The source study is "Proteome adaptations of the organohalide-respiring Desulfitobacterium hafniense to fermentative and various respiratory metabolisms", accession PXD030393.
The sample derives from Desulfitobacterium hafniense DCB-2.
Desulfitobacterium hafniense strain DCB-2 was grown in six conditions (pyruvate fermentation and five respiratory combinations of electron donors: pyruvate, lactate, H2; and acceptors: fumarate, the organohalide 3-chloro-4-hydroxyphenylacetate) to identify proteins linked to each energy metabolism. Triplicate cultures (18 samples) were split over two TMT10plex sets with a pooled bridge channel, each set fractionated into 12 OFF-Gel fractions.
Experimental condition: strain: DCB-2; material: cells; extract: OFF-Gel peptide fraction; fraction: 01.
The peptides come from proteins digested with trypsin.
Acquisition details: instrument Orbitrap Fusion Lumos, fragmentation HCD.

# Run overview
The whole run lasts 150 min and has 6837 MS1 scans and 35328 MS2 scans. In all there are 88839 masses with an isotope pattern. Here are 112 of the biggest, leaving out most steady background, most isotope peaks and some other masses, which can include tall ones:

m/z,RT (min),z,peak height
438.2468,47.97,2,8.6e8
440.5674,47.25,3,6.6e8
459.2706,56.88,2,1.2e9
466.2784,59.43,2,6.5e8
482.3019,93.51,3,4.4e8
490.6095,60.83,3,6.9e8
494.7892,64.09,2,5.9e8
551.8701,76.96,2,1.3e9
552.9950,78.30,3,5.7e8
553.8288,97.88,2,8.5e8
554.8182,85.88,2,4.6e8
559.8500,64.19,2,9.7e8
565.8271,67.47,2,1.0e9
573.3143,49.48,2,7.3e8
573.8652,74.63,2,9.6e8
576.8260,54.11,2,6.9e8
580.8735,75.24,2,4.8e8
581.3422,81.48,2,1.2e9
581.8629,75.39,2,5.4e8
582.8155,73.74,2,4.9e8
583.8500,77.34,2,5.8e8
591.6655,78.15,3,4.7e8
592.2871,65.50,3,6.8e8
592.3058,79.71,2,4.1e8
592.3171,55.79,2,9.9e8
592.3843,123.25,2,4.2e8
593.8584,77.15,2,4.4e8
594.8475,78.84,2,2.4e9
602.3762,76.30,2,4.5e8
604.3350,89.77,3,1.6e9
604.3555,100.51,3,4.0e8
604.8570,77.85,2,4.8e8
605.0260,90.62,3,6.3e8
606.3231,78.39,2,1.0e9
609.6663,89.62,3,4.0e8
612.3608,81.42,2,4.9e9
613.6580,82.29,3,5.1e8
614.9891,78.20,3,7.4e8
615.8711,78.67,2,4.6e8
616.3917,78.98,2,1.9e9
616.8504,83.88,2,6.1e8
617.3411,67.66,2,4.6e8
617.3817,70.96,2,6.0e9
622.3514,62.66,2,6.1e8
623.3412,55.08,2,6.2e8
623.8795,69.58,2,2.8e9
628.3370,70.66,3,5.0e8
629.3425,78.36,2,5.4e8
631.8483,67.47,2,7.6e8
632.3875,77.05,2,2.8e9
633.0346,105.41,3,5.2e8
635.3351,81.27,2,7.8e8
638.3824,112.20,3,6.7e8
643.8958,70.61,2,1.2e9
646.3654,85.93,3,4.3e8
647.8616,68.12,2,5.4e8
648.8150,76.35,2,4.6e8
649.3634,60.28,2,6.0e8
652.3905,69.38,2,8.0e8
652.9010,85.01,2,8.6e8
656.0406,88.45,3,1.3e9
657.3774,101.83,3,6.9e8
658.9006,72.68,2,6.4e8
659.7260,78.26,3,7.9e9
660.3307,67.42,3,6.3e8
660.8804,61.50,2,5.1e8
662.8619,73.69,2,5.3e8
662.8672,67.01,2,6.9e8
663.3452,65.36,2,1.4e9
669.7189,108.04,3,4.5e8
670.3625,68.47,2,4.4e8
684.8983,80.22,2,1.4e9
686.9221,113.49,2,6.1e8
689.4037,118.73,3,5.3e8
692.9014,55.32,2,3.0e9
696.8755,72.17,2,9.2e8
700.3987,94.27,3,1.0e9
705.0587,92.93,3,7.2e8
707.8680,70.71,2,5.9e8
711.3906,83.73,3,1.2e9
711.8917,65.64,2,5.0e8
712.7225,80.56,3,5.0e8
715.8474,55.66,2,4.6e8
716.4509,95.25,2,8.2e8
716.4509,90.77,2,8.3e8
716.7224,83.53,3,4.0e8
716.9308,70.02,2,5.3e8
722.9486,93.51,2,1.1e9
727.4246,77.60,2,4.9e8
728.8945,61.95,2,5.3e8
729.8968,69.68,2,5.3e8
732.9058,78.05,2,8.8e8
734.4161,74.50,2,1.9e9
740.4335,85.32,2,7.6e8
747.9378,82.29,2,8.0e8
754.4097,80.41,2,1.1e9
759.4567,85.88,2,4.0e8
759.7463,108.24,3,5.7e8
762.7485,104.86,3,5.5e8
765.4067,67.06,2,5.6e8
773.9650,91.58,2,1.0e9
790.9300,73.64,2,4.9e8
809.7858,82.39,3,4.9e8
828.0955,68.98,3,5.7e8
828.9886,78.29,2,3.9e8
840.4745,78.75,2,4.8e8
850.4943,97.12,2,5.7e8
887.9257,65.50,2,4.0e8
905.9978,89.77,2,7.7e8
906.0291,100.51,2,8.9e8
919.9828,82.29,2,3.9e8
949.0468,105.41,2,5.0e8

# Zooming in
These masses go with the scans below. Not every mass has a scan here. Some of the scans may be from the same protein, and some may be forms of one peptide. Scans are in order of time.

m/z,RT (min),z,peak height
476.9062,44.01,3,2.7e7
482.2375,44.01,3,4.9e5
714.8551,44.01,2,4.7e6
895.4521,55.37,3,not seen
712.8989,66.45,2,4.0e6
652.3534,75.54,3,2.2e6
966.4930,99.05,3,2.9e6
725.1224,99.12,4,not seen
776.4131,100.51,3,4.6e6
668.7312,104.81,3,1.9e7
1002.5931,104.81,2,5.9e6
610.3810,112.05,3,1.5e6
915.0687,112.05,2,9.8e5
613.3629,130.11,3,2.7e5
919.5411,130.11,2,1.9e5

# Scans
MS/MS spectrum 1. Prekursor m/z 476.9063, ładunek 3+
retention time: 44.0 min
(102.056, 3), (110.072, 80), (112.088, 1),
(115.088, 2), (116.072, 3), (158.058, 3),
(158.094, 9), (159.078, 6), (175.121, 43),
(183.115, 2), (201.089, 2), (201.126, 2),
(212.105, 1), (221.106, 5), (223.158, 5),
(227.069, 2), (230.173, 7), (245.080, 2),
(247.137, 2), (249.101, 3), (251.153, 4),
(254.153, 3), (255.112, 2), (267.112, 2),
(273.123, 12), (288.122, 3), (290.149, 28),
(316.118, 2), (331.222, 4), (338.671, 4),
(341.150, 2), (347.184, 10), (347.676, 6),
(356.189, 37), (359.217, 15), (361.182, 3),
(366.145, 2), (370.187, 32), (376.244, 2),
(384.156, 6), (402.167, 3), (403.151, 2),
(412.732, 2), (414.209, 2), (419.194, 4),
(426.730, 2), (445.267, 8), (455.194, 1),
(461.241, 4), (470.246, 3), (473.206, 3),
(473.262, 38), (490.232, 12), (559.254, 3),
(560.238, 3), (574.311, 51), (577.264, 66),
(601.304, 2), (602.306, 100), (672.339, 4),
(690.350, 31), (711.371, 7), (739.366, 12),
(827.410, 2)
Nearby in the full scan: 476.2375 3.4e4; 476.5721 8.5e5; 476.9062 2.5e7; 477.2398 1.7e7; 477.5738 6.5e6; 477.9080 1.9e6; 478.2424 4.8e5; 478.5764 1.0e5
Assigned peaks:
y1	175.12
y2	290.15
y3	419.19
y4	490.23
y5	577.26
y6	690.35
y7	827.41
y7++	414.21
b1	359.22
b2	473.26
b3	602.31
b4	739.37
b4++	370.19
b5++	426.73
b6++	470.25
y1-NH3	158.09
y2-NH3	273.12
y3-NH3	402.17
y4-NH3	473.21
y5-H2O	559.25
y5-NH3	560.24
y6-H2O	672.34
b4-H2O++	361.18
b6-H2O++	461.24
a1	331.22
a2	445.27
a3	574.31
a4	711.37
int. SA	159.08
int. LS-H2O	183.12
int. AE	201.09
int. LS	201.13
int. HL-CO	223.16
int. ED-H2O	227.07
int. ED	245.08
int. EH-H2O	249.10
int. HL	251.15
int. EH	267.11
int. SAE	288.12
int. AED	316.12
int. SAED	403.15
E immonium	102.06
H immonium	110.07
R-NH3 immonium	112.09
tag ion	230.17
Assignment: [TMT6plex]-ENEHLSAEDR
Estimated probability: 99%

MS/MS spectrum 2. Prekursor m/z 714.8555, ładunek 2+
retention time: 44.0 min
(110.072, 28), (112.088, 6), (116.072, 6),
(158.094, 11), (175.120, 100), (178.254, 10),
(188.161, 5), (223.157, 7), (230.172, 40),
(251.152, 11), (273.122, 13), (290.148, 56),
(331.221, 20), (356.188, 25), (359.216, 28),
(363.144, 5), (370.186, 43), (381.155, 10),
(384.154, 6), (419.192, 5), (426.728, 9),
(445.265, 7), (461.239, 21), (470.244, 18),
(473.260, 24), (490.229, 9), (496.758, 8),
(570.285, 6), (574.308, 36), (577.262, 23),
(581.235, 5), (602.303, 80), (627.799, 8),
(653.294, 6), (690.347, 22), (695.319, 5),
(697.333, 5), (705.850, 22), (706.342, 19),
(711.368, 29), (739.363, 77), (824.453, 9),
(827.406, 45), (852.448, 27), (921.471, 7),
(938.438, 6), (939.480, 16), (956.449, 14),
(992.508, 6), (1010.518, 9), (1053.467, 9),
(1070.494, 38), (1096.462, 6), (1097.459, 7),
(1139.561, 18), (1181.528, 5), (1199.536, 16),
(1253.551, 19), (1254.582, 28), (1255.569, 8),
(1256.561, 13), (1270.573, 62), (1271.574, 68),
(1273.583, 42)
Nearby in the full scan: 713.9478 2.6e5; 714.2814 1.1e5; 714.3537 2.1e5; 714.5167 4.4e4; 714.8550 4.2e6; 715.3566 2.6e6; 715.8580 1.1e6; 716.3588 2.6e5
The same neutral mass as scan 1, in a different charge state and at about the same time. Recurring here: scan 1's b6++, y1, y2, y3, y4, y5, y6 and y7.
Assigned peaks:
y1	175.12
y2	290.15
y3	419.19
y4	490.23
y5	577.26
y6	690.35
y7	827.41
y8	956.45
y9	1070.49
b1	359.22
b2	473.26
b3	602.30
b4	739.36
b5	852.45
b5++	426.73
b6	939.48
b6++	470.24
b7	1010.52
b8	1139.56
b8++	570.29
b9	1254.58
b9++	627.80
y1-NH3	158.09
y2-NH3	273.12
y8-H2O	938.44
y9-NH3	1053.47
b6-H2O	921.47
b6-H2O++	461.24
b7-H2O	992.51
b7-H2O++	496.76
a1	331.22
a2	445.27
a3	574.31
a4	711.37
a5	824.45
precursor-H2O++	705.85
precursor-NH3++	706.34
int. HL-CO	223.16
int. HL	251.15
int. NEH-H2O	363.14
int. NEH	381.16
H immonium	110.07
R-NH3 immonium	112.09
tag ion	230.17
Assignment: [TMT6plex]-ENEHLSAEDR
Estimated probability: 99%

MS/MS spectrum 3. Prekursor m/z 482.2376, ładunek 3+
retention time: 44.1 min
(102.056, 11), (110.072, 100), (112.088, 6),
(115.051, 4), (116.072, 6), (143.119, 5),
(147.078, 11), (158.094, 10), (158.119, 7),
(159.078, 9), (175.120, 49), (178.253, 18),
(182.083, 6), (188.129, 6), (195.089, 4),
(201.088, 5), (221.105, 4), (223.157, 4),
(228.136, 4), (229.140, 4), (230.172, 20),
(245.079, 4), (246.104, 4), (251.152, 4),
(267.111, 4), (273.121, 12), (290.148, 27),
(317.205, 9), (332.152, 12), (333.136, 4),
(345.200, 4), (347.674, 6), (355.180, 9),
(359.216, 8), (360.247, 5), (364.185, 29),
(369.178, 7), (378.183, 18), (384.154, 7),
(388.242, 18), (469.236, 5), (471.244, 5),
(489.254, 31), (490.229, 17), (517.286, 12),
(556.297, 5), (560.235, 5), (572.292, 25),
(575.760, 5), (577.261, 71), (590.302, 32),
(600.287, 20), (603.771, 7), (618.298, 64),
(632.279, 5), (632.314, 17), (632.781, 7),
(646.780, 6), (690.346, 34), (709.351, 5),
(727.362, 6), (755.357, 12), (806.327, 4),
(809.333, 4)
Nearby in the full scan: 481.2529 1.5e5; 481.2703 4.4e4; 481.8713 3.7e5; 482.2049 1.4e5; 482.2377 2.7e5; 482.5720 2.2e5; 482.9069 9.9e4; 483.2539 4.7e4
Assigned peaks: no ion series assigned
Assignment: not identified

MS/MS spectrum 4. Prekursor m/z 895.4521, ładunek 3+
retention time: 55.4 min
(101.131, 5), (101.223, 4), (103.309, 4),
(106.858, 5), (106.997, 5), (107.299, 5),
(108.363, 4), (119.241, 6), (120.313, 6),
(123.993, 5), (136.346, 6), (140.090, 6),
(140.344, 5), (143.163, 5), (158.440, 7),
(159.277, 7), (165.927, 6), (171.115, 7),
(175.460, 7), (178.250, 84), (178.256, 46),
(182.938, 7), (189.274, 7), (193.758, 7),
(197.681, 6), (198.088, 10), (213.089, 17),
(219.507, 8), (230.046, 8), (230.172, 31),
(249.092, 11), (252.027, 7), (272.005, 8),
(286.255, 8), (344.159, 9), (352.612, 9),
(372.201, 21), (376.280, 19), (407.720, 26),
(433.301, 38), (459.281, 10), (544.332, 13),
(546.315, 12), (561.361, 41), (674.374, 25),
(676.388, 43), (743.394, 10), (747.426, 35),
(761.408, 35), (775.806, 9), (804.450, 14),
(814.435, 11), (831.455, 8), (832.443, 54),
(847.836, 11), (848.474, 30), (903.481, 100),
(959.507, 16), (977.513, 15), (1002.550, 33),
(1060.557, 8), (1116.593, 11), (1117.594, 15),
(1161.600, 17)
Assigned peaks:
y1	376.28
y2	433.30
y3	561.36
y4	676.39
y5	747.43
y6	848.47
y7	977.51
b2	459.28
b3	546.32
b4	674.37
b5	761.41
b6	832.44
b7	903.48
b8	1002.55
b9	1116.59
y3-NH3	544.33
y6-NH3	831.46
y7-H2O	959.51
y8-CH4SO	1060.56
y9-CH4SO	1161.60
b5-H2O	743.39
b6-H2O	814.44
a6	804.45
int. AV	171.12
int. TM[Oxidation]	249.09
int. QSQ	344.16
tag ion	230.17
b9 isotope	1117.59
Assignment: [TMT6plex]-TQSQSAAVNSQQTM[Oxidation]ETADQGK[TMT6plex]
Estimated probability: 99%

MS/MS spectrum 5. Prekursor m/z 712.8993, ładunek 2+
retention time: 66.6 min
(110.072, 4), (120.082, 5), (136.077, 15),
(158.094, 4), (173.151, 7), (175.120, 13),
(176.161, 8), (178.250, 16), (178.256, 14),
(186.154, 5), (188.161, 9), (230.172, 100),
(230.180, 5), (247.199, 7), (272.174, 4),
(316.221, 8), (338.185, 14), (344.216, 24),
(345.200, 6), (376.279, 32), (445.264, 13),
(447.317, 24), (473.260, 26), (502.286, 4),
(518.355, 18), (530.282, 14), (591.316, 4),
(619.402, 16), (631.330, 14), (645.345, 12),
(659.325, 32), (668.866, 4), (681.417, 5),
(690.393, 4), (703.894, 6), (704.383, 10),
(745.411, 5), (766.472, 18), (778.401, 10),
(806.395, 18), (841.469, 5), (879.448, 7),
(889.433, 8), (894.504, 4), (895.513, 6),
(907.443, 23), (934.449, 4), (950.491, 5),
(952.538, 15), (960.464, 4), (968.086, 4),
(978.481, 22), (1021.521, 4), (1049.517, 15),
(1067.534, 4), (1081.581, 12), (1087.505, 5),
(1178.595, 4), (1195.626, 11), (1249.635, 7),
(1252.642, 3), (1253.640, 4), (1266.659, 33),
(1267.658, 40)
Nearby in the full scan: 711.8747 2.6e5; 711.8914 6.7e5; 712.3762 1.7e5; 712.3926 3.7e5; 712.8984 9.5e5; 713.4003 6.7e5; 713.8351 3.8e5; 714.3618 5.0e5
Assigned peaks:
y1	376.28
y2	447.32
y3	518.36
y4	619.40
y5	766.47
y6	895.51
y7	952.54
y8	1081.58
b1	344.22
b2	473.26
b3	530.28
b4	659.33
b5	806.40
b6	907.44
b7	978.48
b8	1049.52
b6-H2O	889.43
b7-H2O	960.46
a1	316.22
a2	445.26
a3	502.29
a4	631.33
a5	778.40
a6	879.45
a7	950.49
a8	1021.52
precursor-H2O++	703.89
precursor-NH3++	704.38
F immonium	120.08
tag ion	230.17
Assignment: [TMT6plex]-NEGEFTAAK[TMT6plex]
Estimated probability: 99%

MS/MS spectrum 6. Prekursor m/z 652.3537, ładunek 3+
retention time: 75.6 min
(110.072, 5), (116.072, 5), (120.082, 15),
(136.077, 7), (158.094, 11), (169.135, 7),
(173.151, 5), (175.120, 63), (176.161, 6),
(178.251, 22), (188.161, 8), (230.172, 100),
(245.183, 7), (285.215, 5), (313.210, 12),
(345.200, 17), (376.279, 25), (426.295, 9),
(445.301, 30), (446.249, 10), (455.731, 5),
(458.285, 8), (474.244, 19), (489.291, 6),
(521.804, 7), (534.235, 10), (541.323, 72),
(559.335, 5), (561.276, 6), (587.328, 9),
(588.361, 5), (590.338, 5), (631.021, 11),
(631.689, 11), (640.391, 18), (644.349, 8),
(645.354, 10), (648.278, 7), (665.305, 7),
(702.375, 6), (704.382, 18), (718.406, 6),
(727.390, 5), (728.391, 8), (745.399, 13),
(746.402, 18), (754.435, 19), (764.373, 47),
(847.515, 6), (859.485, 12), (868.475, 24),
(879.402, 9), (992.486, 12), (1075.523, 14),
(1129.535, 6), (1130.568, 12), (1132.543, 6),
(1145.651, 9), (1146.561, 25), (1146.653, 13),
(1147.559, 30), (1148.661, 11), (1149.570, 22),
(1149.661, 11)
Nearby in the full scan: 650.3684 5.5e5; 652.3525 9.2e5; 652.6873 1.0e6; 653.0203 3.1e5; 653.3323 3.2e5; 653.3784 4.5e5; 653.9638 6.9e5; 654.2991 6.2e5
Assigned peaks: no ion series assigned
Assignment: unknown

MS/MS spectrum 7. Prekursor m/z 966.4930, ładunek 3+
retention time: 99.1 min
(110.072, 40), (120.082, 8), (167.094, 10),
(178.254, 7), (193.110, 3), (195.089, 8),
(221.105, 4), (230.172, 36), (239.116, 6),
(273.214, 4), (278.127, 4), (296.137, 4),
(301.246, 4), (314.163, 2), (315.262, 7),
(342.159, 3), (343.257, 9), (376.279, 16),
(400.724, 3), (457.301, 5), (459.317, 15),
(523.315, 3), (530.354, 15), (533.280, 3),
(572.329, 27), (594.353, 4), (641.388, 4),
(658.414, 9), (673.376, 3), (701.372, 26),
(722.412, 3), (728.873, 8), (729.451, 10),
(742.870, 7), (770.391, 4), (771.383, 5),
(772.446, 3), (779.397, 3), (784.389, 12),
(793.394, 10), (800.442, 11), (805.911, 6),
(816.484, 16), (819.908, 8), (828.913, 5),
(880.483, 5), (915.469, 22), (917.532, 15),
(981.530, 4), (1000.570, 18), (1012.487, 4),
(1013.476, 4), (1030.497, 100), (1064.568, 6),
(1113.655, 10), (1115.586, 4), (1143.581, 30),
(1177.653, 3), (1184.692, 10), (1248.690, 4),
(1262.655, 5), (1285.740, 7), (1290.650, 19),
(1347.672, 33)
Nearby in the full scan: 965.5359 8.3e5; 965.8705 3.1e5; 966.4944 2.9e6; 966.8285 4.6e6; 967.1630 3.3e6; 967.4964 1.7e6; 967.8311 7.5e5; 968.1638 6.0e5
Assigned peaks:
y1	376.28
y2	523.32
y3	594.35
y4	722.41
y6	880.48
y7	981.53
b1	343.26
b2	457.30
b3	572.33
b4	701.37
b5	800.44
b6	915.47
b7	1030.50
b8	1143.58
b9	1290.65
b10	1347.67
b11++	742.87
b12++	793.39
b13++	828.91
y2-CH4SO	459.32
y3-CH4SO	530.35
y4-CH4SO	658.41
y5-CH4SO	729.45
y6-CH4SO	816.48
y7-CH4SO	917.53
y8-CH4SO	1064.57
y9-CH4SO	1177.65
y10-CH4SO	1248.69
b7-H2O	1012.49
b7-NH3	1013.48
b12-H2O++	784.39
b13-H2O++	819.91
a1	315.26
a4	673.38
a5	772.45
a8	1115.59
a9	1262.66
int. GH-CO	167.09
int. GH	195.09
int. HT-H2O	221.11
int. HT	239.12
int. GHT-H2O	278.13
int. GHT	296.14
int. FGH	342.16
H immonium	110.07
F immonium	120.08
tag ion	230.17
Assignment: [TMT6plex]-INDEVDDIFGHTALM[Oxidation]TSAQAM[Oxidation]K[TMT6plex]
Estimated probability: 99%

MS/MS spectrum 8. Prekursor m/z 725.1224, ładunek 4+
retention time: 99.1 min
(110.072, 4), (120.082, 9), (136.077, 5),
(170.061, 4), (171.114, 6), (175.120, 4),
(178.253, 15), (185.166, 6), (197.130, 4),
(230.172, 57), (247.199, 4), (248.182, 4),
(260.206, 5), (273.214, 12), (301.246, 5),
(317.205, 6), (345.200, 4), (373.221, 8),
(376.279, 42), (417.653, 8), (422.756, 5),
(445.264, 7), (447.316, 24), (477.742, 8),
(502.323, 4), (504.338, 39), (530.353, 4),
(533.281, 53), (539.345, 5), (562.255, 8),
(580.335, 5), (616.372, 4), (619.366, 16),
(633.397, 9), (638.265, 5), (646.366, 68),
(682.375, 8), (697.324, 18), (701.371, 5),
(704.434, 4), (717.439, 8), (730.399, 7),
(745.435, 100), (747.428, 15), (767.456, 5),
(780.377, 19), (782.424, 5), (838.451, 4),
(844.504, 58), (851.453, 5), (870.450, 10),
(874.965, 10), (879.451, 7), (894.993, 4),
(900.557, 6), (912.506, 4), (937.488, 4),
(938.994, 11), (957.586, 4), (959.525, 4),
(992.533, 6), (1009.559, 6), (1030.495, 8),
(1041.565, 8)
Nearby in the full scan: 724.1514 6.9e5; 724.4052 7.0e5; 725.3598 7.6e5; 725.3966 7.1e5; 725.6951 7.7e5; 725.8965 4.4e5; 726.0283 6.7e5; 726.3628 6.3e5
Same neutral mass as scan 7, in a different charge state and at about the same time. Shared peaks include scan 7's b4, b7 and y1.
Assigned peaks:
y1	376.28
b4	701.37
b7	1030.50
y3-CH4SO	530.35
b5-H2O	782.42
H immonium	110.07
F immonium	120.08
tag ion	230.17
Assignment: [TMT6plex]-INDEVDDIFGHTALM[Oxidation]TSAQAM[Oxidation]K[TMT6plex]
Estimated probability: 60%

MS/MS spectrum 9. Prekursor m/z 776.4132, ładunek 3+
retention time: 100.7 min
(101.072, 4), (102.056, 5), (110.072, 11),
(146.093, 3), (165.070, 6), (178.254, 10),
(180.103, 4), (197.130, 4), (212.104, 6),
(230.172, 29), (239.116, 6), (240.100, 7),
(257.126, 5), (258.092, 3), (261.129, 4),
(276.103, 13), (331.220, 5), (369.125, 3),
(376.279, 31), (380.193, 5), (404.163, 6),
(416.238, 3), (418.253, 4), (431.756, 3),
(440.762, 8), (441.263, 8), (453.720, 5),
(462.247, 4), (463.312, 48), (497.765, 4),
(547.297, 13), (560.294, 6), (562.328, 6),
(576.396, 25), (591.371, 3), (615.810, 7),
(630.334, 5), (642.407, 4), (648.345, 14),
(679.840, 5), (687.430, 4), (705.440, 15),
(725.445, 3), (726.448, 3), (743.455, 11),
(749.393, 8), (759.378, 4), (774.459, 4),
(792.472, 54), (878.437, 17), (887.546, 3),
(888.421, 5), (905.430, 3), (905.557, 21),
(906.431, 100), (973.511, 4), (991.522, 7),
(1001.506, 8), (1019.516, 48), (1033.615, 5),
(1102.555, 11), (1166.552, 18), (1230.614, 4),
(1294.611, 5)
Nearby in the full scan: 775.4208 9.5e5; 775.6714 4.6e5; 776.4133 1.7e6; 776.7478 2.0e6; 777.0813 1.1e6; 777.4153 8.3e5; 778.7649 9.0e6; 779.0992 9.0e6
Assigned peaks:
y1	376.28
y2	463.31
y3	576.40
y4	705.44
y5	792.47
y6	905.56
y7	1033.62
b1	331.22
b2	418.25
b3	547.30
b4	648.35
b6	906.43
b7	1019.52
b8	1166.55
b9	1294.61
y4-H2O	687.43
y5-H2O	774.46
y6-H2O	887.55
b4-H2O	630.33
b5-H2O	759.38
b6-H2O	888.42
b7-H2O	1001.51
b8-CH4SO	1102.56
b9-CH4SO	1230.61
a6	878.44
a7	991.52
int. QQ	257.13
int. LM[Oxidation]	261.13
int. M[Oxidation]Q	276.10
int. M[Oxidation]QQ	404.16
Q immonium	101.07
E immonium	102.06
tag ion	230.17
Assignment: [TMT6plex]-TSETEELM[Oxidation]QQLSELSK[TMT6plex]
Estimated probability: 99%

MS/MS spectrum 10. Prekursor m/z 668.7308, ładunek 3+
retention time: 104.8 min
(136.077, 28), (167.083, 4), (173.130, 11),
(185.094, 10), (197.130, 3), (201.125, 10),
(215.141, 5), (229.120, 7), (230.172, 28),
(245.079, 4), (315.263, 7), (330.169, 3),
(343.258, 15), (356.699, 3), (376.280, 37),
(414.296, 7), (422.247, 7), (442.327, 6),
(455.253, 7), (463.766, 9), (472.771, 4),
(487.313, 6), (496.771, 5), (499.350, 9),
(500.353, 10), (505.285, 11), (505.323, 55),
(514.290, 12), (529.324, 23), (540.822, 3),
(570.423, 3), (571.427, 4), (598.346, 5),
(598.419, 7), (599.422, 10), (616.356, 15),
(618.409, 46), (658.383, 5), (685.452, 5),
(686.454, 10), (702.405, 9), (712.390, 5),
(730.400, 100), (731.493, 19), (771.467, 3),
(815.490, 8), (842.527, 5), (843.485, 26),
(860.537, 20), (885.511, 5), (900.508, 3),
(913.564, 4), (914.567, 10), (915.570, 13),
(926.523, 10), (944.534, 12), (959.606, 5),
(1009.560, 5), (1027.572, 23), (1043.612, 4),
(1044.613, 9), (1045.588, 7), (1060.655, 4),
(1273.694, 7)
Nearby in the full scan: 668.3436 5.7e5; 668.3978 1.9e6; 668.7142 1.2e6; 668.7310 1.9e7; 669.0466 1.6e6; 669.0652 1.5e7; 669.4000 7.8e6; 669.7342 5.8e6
Assigned peaks:
y1	376.28
y2	505.32
y3	618.41
y4	731.49
y5	860.54
y6	959.61
y7	1060.66
b1	343.26
b2	414.30
b3	529.32
b4	616.36
b5	730.40
b6	843.49
b7	944.53
b8	1045.59
b10	1273.69
y2-H2O	487.31
y5-H2O	842.53
b4-H2O	598.35
b5-H2O	712.39
b7-H2O	926.52
b8-H2O	1027.57
a1	315.26
a5	702.41
a6	815.49
int. TV-CO	173.13
int. LT-H2O	197.13
int. TV	201.13
int. LT	215.14
int. VE	229.12
int. TVE	330.17
tag ion	230.17
Assignment: [TMT6plex]-LADSNLTTVEILEK[TMT6plex]
Estimated probability: 99%

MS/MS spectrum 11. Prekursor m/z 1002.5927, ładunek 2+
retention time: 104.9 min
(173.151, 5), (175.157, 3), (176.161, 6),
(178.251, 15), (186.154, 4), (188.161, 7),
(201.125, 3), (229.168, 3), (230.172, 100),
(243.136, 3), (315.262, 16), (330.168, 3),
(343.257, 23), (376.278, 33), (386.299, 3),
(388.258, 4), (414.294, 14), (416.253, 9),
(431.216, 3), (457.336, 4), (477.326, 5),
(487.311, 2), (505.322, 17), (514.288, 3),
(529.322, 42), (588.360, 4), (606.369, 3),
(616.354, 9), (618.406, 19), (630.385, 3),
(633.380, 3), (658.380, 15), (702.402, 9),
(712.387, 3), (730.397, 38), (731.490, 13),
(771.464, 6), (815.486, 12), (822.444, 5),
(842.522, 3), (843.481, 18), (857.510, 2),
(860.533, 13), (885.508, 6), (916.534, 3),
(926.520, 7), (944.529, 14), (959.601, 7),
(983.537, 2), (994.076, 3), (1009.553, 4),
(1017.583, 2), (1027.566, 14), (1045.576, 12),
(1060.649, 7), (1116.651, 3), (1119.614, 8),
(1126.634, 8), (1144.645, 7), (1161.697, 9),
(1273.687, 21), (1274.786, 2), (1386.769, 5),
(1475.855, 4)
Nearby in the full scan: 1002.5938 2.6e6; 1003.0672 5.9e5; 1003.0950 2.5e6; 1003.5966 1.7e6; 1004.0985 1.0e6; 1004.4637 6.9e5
The same neutral mass as scan 10, in a different charge state and at about the same time. Shared peaks include scan 10's b10, y1, y2, y3, y4, y5, y6 and y7.
Assigned peaks:
y1	376.28
y2	505.32
y3	618.41
y4	731.49
y5	860.53
y6	959.60
y7	1060.65
y8	1161.70
y9	1274.79
y11	1475.86
b1	343.26
b2	414.29
b3	529.32
b4	616.35
b5	730.40
b6	843.48
b7	944.53
b8	1045.58
b9	1144.65
b10	1273.69
b11	1386.77
y2-H2O	487.31
y5-H2O	842.52
b5-H2O	712.39
b7-H2O	926.52
b8-H2O	1027.57
b9-H2O	1126.63
a1	315.26
a2	386.30
a4	588.36
a5	702.40
a6	815.49
a7	916.53
a8	1017.58
a9	1116.65
precursor-NH3++	994.08
int. TV	201.13
int. EI	243.14
int. TVE	330.17
int. TTVE	431.22
tag ion	230.17
Assignment: [TMT6plex]-LADSNLTTVEILEK[TMT6plex]
Estimated probability: 99%

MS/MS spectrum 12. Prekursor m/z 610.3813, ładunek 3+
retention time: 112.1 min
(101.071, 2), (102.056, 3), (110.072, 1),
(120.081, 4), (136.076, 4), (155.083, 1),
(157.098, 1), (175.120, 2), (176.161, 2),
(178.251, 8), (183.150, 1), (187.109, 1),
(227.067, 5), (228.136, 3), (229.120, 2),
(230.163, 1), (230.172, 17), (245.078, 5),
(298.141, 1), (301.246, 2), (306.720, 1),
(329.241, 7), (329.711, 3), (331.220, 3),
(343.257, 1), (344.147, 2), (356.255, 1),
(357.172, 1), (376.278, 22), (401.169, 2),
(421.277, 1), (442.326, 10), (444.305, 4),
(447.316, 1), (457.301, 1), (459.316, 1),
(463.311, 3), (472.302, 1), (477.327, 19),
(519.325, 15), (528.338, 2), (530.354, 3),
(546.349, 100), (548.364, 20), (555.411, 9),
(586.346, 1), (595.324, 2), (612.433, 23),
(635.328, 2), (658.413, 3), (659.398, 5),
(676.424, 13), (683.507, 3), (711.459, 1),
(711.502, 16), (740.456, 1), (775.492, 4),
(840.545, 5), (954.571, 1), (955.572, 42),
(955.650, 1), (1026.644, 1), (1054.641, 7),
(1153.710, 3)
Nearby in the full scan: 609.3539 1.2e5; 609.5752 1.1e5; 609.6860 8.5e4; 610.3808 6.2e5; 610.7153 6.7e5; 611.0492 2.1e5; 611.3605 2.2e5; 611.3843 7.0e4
Assigned peaks:
y1	376.28
y2	477.33
y3	548.36
y4	676.42
y5	775.49
b1	329.24
b2	442.33
b3	555.41
b4	612.43
b5	711.50
b6	840.55
b7	955.57
b8	1054.64
b9	1153.71
y2-H2O	459.32
y2-H2O++	230.16
y3-H2O	530.35
y4-H2O	658.41
y4-NH3	659.40
y4-H2O++	329.71
a1	301.25
a5	683.51
a8	1026.64
int. GV	157.10
int. ED-H2O	227.07
int. VQ	228.14
int. VE	229.12
int. ED	245.08
int. VED	344.15
int. GVED	401.17
Q immonium	101.07
E immonium	102.06
tag ion	230.17
Assignment: [TMT6plex]-VLLGVEDVVQATK[TMT6plex]
Estimated probability: 99%

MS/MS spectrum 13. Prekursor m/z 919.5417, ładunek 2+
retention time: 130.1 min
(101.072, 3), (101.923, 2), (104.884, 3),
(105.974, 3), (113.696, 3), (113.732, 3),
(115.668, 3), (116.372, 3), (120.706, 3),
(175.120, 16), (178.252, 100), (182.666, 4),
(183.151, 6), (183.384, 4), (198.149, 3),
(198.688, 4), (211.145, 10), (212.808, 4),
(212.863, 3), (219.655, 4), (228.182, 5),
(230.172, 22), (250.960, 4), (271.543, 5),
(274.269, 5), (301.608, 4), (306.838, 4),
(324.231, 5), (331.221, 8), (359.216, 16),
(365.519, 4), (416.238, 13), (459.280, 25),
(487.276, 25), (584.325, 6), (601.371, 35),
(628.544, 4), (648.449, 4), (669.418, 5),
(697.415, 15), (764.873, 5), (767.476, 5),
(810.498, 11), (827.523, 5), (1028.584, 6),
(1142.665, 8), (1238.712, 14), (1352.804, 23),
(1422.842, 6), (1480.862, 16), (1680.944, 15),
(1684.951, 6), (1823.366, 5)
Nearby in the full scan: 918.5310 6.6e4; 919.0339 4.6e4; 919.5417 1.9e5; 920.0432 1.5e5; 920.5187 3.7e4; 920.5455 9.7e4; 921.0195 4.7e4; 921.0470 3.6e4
Assigned peaks:
y1	175.12
y5	601.37
y9	1028.58
y13	1422.84
b1	359.22
b2	416.24
b3	487.28
b4	584.33
b5	697.42
b6	810.50
a1	331.22
a3	459.28
a5	669.42
int. PLL	324.23
Q immonium	101.07
tag ion	230.17
Assignment: [TMT6plex]-EGAPLLQALDALIER
Estimated probability: 99%

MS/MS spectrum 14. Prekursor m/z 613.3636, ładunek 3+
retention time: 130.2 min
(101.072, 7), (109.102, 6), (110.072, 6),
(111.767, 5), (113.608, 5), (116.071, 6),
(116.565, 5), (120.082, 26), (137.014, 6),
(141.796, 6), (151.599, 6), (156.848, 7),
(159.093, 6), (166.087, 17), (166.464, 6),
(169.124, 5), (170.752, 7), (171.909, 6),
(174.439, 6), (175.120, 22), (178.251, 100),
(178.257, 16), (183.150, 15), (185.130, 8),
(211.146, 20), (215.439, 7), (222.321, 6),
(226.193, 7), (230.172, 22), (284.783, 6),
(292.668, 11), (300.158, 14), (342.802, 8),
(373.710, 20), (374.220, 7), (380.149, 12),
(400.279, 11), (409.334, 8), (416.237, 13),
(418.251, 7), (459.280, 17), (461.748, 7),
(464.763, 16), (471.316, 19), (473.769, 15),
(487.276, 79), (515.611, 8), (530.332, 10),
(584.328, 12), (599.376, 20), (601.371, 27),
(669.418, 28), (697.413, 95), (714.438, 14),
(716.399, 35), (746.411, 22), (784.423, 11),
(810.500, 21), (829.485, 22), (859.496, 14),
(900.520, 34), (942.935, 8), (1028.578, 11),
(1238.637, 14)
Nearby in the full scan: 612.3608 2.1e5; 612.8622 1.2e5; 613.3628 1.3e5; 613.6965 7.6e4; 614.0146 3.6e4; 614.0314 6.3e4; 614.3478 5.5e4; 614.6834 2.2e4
The same neutral mass as scan 13, in a different charge state and at about the same time. The peaks in common include scan 13's b2, b3, b4, b5, b6, y1, y5 and y9.
Assigned peaks:
y1	175.12
y4	530.33
y5	601.37
y6	716.40
y7	829.49
y8	900.52
y9	1028.58
b2	416.24
b3	487.28
b4	584.33
b5	697.41
b6	810.50
a3	459.28
a5	669.42
int. ALD	300.16
Q immonium	101.07
tag ion	230.17
Assignment: [TMT6plex]-EGAPLLQALDALIER
Estimated probability: 99%

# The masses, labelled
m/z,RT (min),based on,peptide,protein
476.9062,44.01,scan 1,[TMT6plex]-ENEHLSAEDR,Methyl-accepting chemotaxis sensory transducer (B8FVN3)
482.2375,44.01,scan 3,unknown,-
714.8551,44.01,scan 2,[TMT6plex]-ENEHLSAEDR,Methyl-accepting chemotaxis sensory transducer (B8FVN3)
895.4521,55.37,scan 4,[TMT6plex]-TQSQSAAVNSQQTM[Oxidation]ETADQGK[TMT6plex],Methyl-accepting chemotaxis sensory transducer (B8FVN3)
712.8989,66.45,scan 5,[TMT6plex]-NEGEFTAAK[TMT6plex],Methyl-accepting chemotaxis sensory transducer (B8FVN3)
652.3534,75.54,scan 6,unknown,-
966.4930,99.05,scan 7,[TMT6plex]-INDEVDDIFGHTALM[Oxidation]TSAQAM[Oxidation]K[TMT6plex],Methyl-accepting chemotaxis sensory transducer (B8FVN3)
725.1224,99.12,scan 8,[TMT6plex]-INDEVDDIFGHTALM[Oxidation]TSAQAM[Oxidation]K[TMT6plex] (uncertain),"Methyl-accepting chemotaxis sensory transducer (B8FVN3), if the peptide is right"
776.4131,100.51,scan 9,[TMT6plex]-TSETEELM[Oxidation]QQLSELSK[TMT6plex],Methyl-accepting chemotaxis sensory transducer (B8FVN3)
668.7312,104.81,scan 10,[TMT6plex]-LADSNLTTVEILEK[TMT6plex],Methyl-accepting chemotaxis sensory transducer (B8FVN3)
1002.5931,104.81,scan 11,[TMT6plex]-LADSNLTTVEILEK[TMT6plex],Methyl-accepting chemotaxis sensory transducer (B8FVN3)
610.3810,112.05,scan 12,[TMT6plex]-VLLGVEDVVQATK[TMT6plex],Methyl-accepting chemotaxis sensory transducer (B8FVN3)
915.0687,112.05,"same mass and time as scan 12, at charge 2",[TMT6plex]-VLLGVEDVVQATK[TMT6plex],Methyl-accepting chemotaxis sensory transducer (B8FVN3)
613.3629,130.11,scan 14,[TMT6plex]-EGAPLLQALDALIER,Methyl-accepting chemotaxis sensory transducer (B8FVN3)
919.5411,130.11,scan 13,[TMT6plex]-EGAPLLQALDALIER,Methyl-accepting chemotaxis sensory transducer (B8FVN3)

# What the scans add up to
- Scans 1, 2, 4, 5, 7, 9, 10, 11, 12, 13 and 14: 8 peptides of Methyl-accepting chemotaxis sensory transducer (Dhaf_4430, B8FVN3). These scans cover residues 34-55, 63-71, 79-88, 102-116, 278-298, 315-330, 395-407 and 516-529 of its 641 residues. Scan 8 may belong here too.